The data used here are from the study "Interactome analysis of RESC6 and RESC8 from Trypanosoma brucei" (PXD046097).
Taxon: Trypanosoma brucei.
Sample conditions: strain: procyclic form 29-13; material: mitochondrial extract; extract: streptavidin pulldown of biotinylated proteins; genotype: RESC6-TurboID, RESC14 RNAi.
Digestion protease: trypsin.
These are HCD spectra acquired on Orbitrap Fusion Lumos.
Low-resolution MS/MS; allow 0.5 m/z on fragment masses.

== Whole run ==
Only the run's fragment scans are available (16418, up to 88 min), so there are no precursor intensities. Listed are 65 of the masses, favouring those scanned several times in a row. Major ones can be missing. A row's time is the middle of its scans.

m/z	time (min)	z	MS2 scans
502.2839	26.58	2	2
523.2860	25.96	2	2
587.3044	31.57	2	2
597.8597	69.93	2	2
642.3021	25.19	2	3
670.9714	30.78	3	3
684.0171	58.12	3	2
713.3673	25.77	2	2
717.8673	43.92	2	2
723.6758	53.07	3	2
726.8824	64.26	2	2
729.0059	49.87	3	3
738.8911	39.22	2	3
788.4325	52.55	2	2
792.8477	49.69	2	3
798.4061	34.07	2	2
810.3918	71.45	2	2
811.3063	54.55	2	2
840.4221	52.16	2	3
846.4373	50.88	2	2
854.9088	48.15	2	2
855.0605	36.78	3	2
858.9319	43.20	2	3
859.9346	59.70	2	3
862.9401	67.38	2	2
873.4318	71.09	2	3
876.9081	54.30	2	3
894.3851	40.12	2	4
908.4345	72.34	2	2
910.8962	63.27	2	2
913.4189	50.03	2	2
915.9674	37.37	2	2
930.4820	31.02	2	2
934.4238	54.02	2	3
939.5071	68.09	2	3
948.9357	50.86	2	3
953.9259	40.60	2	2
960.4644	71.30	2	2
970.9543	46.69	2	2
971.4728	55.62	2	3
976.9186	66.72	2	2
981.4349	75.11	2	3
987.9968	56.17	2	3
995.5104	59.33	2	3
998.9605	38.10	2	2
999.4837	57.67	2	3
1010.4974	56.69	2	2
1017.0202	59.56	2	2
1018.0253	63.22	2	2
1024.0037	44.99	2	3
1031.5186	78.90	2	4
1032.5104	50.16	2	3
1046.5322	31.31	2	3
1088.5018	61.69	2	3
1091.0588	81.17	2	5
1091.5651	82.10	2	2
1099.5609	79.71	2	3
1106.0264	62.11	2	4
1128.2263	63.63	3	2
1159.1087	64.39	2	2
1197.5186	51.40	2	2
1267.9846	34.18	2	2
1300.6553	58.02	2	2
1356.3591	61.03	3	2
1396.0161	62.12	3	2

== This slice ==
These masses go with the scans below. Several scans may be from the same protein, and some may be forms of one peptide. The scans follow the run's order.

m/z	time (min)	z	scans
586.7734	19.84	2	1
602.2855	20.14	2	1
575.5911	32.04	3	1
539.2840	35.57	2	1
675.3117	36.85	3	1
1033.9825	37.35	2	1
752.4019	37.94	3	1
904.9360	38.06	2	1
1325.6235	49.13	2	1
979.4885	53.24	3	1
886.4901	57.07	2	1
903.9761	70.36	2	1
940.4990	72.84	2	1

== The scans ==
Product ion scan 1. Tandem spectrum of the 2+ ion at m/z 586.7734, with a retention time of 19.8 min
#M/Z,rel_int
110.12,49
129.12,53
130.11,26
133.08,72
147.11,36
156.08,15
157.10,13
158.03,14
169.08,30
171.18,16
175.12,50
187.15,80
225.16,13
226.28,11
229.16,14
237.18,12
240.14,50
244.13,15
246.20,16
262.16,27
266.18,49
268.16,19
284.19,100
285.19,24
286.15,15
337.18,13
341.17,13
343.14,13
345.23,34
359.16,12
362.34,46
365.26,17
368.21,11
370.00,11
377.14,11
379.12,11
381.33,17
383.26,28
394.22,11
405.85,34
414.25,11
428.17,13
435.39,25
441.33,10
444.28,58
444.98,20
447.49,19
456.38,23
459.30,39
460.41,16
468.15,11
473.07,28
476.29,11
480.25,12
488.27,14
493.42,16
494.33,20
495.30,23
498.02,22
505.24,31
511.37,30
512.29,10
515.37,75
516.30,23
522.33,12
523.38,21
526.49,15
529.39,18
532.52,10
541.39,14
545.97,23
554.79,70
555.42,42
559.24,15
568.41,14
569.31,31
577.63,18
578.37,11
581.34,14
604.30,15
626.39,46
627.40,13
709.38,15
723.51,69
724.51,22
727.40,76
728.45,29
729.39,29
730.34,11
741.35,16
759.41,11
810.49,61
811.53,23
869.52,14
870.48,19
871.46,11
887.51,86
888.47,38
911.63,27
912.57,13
Marked peaks: 147.11 -> y_1, 284.19 -> y_2, 383.26 -> y_3, 511.37 -> y_4, 626.39 -> y_5, 727.40 -> y_6, 887.51 -> y_7, 444.28 -> y_7²⁺, 522.33 -> y_9²⁺, 187.15 -> b_2, 286.15 -> b_3, 129.12 -> y_1-H2O, 266.18 -> y_2-H2O, 365.26 -> y_3-H2O, 709.38 -> y_6-H2O, 169.08 -> b_2-H2O, 268.16 -> b_3-H2O, 428.17 -> b_4-H2O, 110.12 -> imm. H, 512.29 -> y_4+i, 627.40 -> y_5+i, 728.45 -> y_6+i, 888.47 -> y_7+i
Ranking:
- EGVC[+57.0215]TDQVHK	near certain, 99%
From: Heat shock protein, mitochondrial, putative (Tb11.02.0250, Q386P5)

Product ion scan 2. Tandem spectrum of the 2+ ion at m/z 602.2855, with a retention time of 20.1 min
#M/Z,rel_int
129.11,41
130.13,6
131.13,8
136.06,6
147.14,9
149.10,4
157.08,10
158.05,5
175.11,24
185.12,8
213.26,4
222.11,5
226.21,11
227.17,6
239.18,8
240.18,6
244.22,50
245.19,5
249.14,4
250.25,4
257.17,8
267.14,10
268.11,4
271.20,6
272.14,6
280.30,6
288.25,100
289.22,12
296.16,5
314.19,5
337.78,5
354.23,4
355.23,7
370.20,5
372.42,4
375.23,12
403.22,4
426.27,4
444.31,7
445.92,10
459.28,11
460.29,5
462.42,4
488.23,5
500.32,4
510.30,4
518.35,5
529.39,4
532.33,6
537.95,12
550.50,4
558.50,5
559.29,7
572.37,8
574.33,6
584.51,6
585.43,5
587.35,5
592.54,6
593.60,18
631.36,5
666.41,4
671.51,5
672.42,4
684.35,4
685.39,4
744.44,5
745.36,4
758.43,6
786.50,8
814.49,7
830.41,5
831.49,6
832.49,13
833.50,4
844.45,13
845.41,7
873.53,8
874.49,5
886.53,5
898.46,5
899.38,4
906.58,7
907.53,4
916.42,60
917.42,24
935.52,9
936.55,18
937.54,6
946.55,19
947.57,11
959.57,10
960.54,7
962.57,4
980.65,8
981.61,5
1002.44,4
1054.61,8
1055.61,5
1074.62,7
Marked peaks: 175.11 -> y_1, 459.28 -> y_3, 574.33 -> y_4, 744.44 -> y_6, 873.53 -> y_7, 244.22 -> b_2, 559.29 -> b_5, 157.08 -> y_1-H2O, 226.21 -> b_2-H2O, 593.60 -> p-H2O²⁺, 874.49 -> y_7+i
Ranking:
- QDSEVADRQR	toss-up, 45%
- KDKC[+57.0215]TGHNDK as its M+1 isotope	long shot, 20%
From: Uncharacterized protein (Tb10.61.0950, Q387X0), if the peptide is right

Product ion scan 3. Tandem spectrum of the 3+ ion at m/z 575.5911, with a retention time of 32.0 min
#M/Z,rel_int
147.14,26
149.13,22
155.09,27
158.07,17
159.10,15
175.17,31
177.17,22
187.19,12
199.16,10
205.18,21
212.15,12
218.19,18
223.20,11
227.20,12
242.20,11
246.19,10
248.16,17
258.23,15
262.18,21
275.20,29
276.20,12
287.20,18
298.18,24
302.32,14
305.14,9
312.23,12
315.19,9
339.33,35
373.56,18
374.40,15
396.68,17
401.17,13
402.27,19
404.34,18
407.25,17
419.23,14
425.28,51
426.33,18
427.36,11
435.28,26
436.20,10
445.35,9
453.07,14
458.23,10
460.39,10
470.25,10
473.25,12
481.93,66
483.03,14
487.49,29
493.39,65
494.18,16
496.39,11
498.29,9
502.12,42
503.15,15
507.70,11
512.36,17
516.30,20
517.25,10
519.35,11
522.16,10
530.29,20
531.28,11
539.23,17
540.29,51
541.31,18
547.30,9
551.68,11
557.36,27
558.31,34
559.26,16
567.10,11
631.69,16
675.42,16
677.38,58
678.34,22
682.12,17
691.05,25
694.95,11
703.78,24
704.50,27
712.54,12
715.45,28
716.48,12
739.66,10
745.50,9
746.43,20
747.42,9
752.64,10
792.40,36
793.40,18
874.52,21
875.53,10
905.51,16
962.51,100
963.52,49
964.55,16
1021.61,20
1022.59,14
Marked peaks: 175.17 -> y_1, 262.18 -> y_2, 425.28 -> y_3, 540.29 -> y_4, 677.38 -> y_5, 339.33 -> y_5²⁺, 792.40 -> y_6, 905.51 -> y_7, 962.51 -> y_8, 481.93 -> y_8²⁺, 205.18 -> b_2, 407.25 -> y_3-H2O, 187.19 -> b_2-H2O, 177.17 -> a_2, 426.33 -> y_3+i, 541.31 -> y_4+i, 678.34 -> y_5+i, 793.40 -> y_6+i, 963.52 -> y_8+i
Ranking:
- FGPGSC[+57.0215]RGLDHDYSR as its M+1 isotope	very likely, 90%

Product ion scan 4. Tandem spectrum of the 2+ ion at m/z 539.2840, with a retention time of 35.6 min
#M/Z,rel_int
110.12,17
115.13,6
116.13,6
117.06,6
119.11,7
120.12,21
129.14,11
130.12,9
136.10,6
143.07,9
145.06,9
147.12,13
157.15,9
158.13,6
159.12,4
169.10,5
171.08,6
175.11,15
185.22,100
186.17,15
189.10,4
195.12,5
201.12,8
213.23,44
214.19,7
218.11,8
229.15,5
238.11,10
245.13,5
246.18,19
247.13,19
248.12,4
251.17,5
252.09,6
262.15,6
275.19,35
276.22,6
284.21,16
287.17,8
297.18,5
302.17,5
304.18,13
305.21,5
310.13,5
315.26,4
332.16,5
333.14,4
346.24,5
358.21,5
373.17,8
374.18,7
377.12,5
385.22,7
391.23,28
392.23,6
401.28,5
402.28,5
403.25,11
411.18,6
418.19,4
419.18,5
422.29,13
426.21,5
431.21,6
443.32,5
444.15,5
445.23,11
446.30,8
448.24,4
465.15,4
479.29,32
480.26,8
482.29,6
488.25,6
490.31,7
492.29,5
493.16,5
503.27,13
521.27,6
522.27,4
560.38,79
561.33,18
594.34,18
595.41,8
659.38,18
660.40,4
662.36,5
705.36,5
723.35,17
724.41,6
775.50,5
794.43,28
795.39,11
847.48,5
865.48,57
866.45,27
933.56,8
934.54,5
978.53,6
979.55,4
Marked peaks: 147.12 -> y_1, 218.11 -> y_2, 275.19 -> y_3, 422.29 -> y_4, 479.29 -> y_5, 594.34 -> y_6, 723.35 -> y_7, 794.43 -> y_8, 865.48 -> y_9, 978.53 -> y_10, 213.23 -> b_2, 284.21 -> b_3, 129.14 -> y_1-H2O, 201.12 -> y_2-NH3, 705.36 -> y_7-H2O, 847.48 -> y_9-H2O, 195.12 -> b_2-H2O, 185.22 -> a_2, 120.12 -> imm. F, 480.26 -> y_5+i, 595.41 -> y_6+i, 724.41 -> y_7+i, 795.39 -> y_8+i, 866.45 -> y_9+i, 979.55 -> y_10+i
Ranking:
- VLAAEDGFGAK	near certain, 99%
From: Mitochondrial carrier protein, putative (Tb09.211.1750, Q38DX9)

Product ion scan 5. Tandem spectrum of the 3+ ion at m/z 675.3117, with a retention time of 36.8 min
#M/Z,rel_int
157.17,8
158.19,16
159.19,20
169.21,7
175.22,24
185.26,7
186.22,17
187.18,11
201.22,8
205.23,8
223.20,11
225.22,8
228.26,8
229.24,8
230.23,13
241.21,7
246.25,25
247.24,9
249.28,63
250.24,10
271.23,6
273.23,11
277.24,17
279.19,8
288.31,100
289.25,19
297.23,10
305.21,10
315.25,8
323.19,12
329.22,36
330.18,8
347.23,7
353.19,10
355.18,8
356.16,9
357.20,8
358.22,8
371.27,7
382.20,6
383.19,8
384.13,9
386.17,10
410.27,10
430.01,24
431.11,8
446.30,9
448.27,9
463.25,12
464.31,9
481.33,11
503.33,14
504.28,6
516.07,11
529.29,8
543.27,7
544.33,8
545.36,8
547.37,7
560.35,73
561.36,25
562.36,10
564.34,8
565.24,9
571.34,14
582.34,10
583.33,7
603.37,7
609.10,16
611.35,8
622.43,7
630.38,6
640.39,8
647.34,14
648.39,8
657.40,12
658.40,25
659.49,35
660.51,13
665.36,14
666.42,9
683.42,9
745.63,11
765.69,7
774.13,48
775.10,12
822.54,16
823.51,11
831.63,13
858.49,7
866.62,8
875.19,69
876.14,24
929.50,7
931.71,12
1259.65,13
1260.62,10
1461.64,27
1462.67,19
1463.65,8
Marked peaks: 175.22 -> y_1, 246.25 -> y_2, 159.19 -> y_3²⁺, 545.36 -> y_5, 273.23 -> y_5²⁺, 448.27 -> b_4, 157.17 -> y_1-H2O, 158.19 -> y_1-NH3, 228.26 -> y_2-H2O, 543.27 -> b_5-H2O, 1461.64 -> b_13-H2O, 630.38 -> a_6, 640.39 -> b_6-H2O or y_6-H2O, 658.40 -> b_6 or y_6, 1462.67 -> b_13-H2O+i
Ranking:
- MVC[+57.0215]GLPDYDADELLDAAR	very likely, 90%
From: Ubiquitin-protein ligase (Tb11.02.0880, Q386H2)

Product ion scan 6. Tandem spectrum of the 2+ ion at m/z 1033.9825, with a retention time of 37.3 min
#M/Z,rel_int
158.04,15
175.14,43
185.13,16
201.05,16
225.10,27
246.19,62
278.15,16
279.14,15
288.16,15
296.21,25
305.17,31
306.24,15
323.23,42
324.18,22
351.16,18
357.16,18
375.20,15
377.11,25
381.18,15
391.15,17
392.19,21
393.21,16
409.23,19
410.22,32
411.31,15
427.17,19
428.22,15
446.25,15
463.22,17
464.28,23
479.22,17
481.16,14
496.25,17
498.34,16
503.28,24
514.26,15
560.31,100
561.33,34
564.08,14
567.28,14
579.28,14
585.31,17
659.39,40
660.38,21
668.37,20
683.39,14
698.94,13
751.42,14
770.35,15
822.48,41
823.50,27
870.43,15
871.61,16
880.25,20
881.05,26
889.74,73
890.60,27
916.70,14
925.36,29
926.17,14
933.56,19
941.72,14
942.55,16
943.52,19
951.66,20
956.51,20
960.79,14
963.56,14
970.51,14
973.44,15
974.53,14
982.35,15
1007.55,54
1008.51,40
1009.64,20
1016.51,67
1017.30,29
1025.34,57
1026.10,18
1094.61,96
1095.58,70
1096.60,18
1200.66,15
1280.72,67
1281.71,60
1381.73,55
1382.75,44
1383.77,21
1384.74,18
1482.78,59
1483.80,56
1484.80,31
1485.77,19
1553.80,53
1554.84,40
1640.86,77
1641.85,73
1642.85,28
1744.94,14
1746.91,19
Marked peaks: no assignments
Ranking: no reliable match

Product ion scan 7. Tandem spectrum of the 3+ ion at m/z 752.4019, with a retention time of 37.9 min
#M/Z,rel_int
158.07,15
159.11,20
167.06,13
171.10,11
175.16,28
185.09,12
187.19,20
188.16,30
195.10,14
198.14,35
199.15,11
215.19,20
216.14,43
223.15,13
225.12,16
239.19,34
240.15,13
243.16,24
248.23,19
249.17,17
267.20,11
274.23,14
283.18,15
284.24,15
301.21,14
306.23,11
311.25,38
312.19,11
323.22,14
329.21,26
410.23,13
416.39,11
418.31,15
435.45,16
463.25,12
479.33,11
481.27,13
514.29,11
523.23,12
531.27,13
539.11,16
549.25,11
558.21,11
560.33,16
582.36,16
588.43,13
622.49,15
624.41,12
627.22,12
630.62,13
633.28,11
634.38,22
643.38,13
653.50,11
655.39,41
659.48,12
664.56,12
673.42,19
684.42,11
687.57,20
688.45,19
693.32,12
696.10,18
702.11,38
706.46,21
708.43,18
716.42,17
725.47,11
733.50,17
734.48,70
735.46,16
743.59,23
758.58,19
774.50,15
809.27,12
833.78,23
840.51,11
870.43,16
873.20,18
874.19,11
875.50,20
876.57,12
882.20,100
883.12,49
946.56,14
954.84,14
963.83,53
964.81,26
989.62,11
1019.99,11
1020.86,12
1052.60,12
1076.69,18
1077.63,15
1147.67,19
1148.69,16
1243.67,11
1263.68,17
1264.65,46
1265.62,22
Marked peaks: 248.23 -> y_2, 418.31 -> y_4, 687.57 -> y_7, 774.50 -> y_8, 733.50 -> y_14²⁺, 833.78 -> y_16²⁺, 882.20 -> y_17²⁺, 963.83 -> y_18²⁺, 1019.99 -> y_19²⁺, 216.14 -> b_2, 329.21 -> b_3, 198.14 -> b_2-H2O, 311.25 -> b_3-H2O, 188.16 -> a_2, 301.21 -> a_3, 588.43 -> b_10²⁺ or y_17³⁺
Ranking:
- NTIYPSLTERPAHSPTAGITK as its M+1 isotope	near certain, 99%
From: RNA-editing complex protein nuclease, putative KREPB1 (KREPB1, Q4GZ50)

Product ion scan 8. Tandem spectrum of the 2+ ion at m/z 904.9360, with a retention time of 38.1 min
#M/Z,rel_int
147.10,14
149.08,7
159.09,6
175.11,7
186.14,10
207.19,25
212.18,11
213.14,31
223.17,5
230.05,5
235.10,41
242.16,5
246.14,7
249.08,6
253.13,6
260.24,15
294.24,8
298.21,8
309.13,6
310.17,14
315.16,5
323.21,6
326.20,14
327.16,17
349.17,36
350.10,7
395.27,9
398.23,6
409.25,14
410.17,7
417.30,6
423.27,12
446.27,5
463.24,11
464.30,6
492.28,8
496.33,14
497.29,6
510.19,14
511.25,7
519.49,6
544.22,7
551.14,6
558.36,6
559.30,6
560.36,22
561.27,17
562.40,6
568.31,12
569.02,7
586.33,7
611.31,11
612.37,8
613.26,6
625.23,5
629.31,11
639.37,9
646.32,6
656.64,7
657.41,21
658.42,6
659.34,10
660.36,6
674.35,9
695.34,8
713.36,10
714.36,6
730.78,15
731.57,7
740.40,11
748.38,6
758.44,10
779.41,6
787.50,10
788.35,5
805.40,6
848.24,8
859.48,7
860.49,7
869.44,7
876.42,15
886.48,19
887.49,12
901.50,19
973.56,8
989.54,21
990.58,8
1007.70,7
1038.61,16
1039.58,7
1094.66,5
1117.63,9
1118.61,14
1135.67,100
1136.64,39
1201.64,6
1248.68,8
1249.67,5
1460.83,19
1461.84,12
Marked peaks: 147.10 -> y_1, 260.24 -> y_2, 423.27 -> y_3, 586.33 -> y_4, 787.50 -> y_6, 901.50 -> y_7, 1038.61 -> y_8, 1135.67 -> y_9, 1248.68 -> y_10, 1460.83 -> y_12, 235.10 -> b_2, 349.17 -> b_3, 446.27 -> b_4, 674.35 -> b_6, 242.16 -> y_2-H2O, 1117.63 -> y_9-H2O, 544.22 -> b_5-NH3, 657.41 -> b_6-NH3, 207.19 -> a_2, 646.32 -> a_6, 568.31 -> y_4-H2O or y_9²⁺, 1118.61 -> b_10-H2O or y_9-NH3, 350.10 -> b_3+i, 658.42 -> b_6-NH3+i, 788.35 -> y_6+i, 1039.58 -> y_8+i, 1249.67 -> y_10+i, 1461.84 -> y_12+i
Ranking:
- YANPDIPHNNSYYLK	near certain, 99%
From: Mitochondrial carrier protein, putative (Tb09.211.1750, Q38DX9)

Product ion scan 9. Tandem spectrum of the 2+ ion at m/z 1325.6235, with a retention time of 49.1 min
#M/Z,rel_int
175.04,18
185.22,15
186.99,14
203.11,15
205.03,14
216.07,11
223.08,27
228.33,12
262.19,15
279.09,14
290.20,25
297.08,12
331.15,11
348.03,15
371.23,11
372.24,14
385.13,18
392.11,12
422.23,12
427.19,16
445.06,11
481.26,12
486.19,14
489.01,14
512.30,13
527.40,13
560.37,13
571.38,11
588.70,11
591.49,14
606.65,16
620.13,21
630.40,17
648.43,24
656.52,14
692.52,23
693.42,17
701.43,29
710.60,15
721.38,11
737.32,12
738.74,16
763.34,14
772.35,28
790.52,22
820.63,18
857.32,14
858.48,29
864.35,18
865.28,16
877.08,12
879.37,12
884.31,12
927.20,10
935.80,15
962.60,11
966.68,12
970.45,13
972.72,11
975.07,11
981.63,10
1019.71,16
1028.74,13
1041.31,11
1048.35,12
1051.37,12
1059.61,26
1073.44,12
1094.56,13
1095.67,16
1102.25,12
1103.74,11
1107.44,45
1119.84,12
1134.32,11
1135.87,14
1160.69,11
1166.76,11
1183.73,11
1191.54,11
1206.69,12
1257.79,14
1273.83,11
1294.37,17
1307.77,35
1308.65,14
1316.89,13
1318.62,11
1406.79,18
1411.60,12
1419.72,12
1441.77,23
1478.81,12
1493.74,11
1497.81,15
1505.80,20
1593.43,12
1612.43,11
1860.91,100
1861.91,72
Marked peaks: 175.04 -> y_1, 692.52 -> y_7, 864.35 -> y_9, 1107.44 -> y_11, 1206.69 -> y_12, 1406.79 -> y_14, 1505.80 -> y_15, 1860.91 -> y_18, 966.68 -> y_19²⁺, 290.20 -> b_3, 648.43 -> b_7, 790.52 -> b_9, 630.40 -> b_7-H2O, 701.43 -> b_8-H2O, 772.35 -> b_9-H2O, 262.19 -> y_2 or a_3, 1316.89 -> p-H2O²⁺, 1861.91 -> y_18+i
Ranking:
- AAFLSGTAAPEEVEAVNEGDSATNGSR	very likely, 90%
From: Nucleoside diphosphate kinase (Tb11.02.1260, Q386D5)

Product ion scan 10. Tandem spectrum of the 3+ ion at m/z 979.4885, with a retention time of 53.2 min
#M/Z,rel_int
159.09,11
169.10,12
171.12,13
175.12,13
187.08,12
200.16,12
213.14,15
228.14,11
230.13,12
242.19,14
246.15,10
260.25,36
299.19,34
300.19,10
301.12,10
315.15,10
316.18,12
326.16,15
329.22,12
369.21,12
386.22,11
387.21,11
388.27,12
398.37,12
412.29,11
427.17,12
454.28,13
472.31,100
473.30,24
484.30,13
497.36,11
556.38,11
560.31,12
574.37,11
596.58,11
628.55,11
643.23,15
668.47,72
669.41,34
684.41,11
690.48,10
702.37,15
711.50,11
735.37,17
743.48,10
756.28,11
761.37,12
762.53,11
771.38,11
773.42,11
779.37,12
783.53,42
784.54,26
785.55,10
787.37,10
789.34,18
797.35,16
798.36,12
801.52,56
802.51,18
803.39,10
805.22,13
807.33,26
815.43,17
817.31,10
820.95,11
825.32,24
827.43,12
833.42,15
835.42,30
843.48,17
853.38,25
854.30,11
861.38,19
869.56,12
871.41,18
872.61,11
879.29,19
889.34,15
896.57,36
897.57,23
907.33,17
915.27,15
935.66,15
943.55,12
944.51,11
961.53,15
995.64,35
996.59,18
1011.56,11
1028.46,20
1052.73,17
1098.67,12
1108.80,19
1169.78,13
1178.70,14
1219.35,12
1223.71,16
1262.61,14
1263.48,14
Marked peaks: 260.25 -> y_2, 472.31 -> y_4, 668.47 -> y_6, 783.53 -> y_7, 896.57 -> y_8, 995.64 -> y_9, 1108.80 -> y_10, 1223.71 -> y_11, 388.27 -> b_4, 574.37 -> b_6, 702.37 -> b_7, 801.52 -> b_8, 1098.67 -> b_11, 735.37 -> b_15²⁺, 454.28 -> y_4-H2O, 171.12 -> b_2-H2O, 299.19 -> b_3-H2O, 684.41 -> b_7-H2O, 473.30 -> y_4+i, 669.41 -> y_6+i, 784.54 -> y_7+i, 802.51 -> b_8+i, 897.57 -> y_8+i, 996.59 -> y_9+i
Ranking:
- STQAGEKVPEAADNADEDIVIDPVPDLK	near certain, 99%
From: Heat shock protein, mitochondrial, putative (Tb11.02.0250, Q386P5)

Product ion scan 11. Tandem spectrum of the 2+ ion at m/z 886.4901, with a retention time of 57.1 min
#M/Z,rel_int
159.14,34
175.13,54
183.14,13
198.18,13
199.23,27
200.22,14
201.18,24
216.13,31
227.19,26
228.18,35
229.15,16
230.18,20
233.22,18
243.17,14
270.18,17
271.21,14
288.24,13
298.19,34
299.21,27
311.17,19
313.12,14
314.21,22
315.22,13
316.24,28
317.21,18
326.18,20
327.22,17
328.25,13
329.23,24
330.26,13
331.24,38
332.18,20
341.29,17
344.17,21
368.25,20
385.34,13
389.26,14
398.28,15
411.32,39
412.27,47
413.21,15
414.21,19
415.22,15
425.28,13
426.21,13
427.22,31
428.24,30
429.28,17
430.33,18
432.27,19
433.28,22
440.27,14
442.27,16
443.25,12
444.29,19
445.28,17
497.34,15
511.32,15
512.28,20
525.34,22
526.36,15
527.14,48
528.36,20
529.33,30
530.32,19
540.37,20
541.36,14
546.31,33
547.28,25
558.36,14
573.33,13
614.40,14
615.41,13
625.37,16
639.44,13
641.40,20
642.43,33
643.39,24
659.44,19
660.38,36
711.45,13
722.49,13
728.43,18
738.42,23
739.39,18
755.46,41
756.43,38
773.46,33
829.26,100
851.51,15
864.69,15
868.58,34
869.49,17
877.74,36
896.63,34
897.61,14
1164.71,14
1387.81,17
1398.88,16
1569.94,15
Marked peaks: no assignments
Ranking: not identified

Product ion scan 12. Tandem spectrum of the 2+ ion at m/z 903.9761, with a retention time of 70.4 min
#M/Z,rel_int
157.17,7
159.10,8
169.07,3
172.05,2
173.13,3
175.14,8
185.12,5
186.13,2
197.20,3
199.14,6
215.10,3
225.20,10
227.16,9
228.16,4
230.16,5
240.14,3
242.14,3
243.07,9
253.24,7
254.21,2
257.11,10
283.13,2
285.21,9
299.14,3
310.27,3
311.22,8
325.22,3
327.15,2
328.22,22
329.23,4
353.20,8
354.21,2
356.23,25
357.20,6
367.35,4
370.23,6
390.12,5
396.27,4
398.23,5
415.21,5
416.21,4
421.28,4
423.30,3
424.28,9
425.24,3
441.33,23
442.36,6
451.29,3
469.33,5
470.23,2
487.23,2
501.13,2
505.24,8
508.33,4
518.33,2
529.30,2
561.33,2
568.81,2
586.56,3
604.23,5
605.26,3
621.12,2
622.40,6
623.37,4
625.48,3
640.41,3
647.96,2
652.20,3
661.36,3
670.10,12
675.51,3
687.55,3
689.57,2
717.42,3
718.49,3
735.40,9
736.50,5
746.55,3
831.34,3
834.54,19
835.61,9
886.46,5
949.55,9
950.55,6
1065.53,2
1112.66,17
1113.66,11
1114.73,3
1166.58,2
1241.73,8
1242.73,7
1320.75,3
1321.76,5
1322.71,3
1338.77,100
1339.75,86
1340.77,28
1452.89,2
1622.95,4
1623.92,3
Marked peaks: 175.14 -> y_1, 421.28 -> y_3, 508.33 -> y_4, 622.40 -> y_5, 735.40 -> y_6, 834.54 -> y_7, 949.55 -> y_8, 1112.66 -> y_9, 1241.73 -> y_10, 1338.77 -> y_11, 670.10 -> y_11²⁺, 1622.95 -> y_15, 185.12 -> b_2, 242.14 -> b_3, 299.14 -> b_4, 356.23 -> b_5, 469.33 -> b_6, 257.11 -> y_2-NH3, 718.49 -> y_6-NH3, 1320.75 -> y_11-H2O, 1321.76 -> y_11-NH3, 225.20 -> b_3-NH3, 451.29 -> b_6-H2O, 328.22 -> a_5, 441.33 -> a_6, 357.20 -> b_5+i, 470.23 -> b_6+i, 736.50 -> y_6+i, 835.61 -> y_7+i, 950.55 -> y_8+i, 1113.66 -> y_9+i, 1242.73 -> y_10+i, 1322.71 -> y_11-NH3+i, 1339.75 -> y_11+i, 1623.92 -> y_15+i
Ranking:
- ALGGGLPEYDVLNSFVR	near certain, 99%
From: Uncharacterized protein (Tb09.160.5120, Q38EN9)

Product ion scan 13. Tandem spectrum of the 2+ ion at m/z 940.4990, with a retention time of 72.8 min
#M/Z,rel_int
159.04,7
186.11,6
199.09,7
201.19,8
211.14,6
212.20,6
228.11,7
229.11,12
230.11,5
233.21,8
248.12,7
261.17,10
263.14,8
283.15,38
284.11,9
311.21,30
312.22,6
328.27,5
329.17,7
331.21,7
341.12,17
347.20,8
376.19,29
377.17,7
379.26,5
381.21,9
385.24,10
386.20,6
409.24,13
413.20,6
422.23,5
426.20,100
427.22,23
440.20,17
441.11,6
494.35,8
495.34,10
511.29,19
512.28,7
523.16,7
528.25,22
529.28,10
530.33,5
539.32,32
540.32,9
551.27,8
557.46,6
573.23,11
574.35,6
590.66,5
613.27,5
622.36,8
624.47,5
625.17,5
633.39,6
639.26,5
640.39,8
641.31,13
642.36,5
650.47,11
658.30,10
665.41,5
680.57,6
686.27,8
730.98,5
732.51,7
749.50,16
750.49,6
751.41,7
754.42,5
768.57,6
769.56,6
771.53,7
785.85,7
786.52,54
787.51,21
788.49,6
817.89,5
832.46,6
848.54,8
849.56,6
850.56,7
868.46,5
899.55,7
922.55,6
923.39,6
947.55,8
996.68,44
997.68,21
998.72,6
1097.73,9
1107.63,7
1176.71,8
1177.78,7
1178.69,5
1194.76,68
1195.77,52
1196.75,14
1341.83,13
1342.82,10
Marked peaks: 248.12 -> y_2, 347.20 -> y_3, 786.52 -> y_7, 899.55 -> y_8, 996.68 -> y_9, 1097.73 -> y_10, 1194.76 -> y_11, 1341.83 -> y_12, 311.21 -> b_2, 426.20 -> b_3, 539.32 -> b_4, 686.27 -> b_5, 557.46 -> y_5-H2O, 768.57 -> y_7-H2O, 1176.71 -> y_11-H2O, 409.24 -> b_3-NH3, 283.15 -> a_2, 511.29 -> a_4, 658.30 -> a_5, 427.22 -> b_3+i, 540.32 -> b_4+i, 787.51 -> y_7+i, 997.68 -> y_9+i, 1195.77 -> y_11+i, 1342.82 -> y_12+i
Ranking:
- YFDLFPTPLPNEVVTK	near certain, 99%
From: RNA-editing complex protein nuclease, putative KREPB1 (KREPB1, Q4GZ50)

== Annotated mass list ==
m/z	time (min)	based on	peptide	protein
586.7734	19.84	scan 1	EGVC[+57.0215]TDQVHK	Heat shock protein, mitochondrial, putative (Q386P5)
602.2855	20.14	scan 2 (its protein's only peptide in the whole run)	QDSEVADRQR (only a guess)	Uncharacterized protein (Q387X0), if the peptide is right (rests on one peptide)
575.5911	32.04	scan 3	FGPGSC[+57.0215]RGLDHDYSR as its M+1 isotope	-
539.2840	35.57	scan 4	VLAAEDGFGAK	Mitochondrial carrier protein, putative (Q38DX9)
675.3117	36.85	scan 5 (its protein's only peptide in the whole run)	MVC[+57.0215]GLPDYDADELLDAAR	Ubiquitin-protein ligase (Q386H2) (rests on one peptide)
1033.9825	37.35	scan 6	unknown	-
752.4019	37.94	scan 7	NTIYPSLTERPAHSPTAGITK as its M+1 isotope	KREPB1
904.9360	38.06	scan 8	YANPDIPHNNSYYLK	Mitochondrial carrier protein, putative (Q38DX9)
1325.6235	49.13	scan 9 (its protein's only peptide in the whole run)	AAFLSGTAAPEEVEAVNEGDSATNGSR	Nucleoside diphosphate kinase (Q386D5) (rests on one peptide)
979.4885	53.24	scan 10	STQAGEKVPEAADNADEDIVIDPVPDLK	Heat shock protein, mitochondrial, putative (Q386P5)
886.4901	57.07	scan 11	unknown	-
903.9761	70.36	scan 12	ALGGGLPEYDVLNSFVR	Uncharacterized protein (Q38EN9)
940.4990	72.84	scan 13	YFDLFPTPLPNEVVTK	KREPB1

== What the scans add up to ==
- Scans 1 and 10: 2 peptides of Heat shock protein, mitochondrial, putative (Tb11.02.0250, Q386P5). These scans cover residues 59-86 and 488-497 of its 753 residues.
- Scans 4 and 8: 2 peptides of Mitochondrial carrier protein, putative (Tb09.211.1750, Q38DX9). These scans cover residues 12-26 and 68-78 of its 317 residues.
- Scans 7 and 13: 2 peptides of RNA-editing complex protein nuclease, putative KREPB1 (KREPB1, Q4GZ50). These scans cover residues 595-610 and 651-671 of its 817 residues.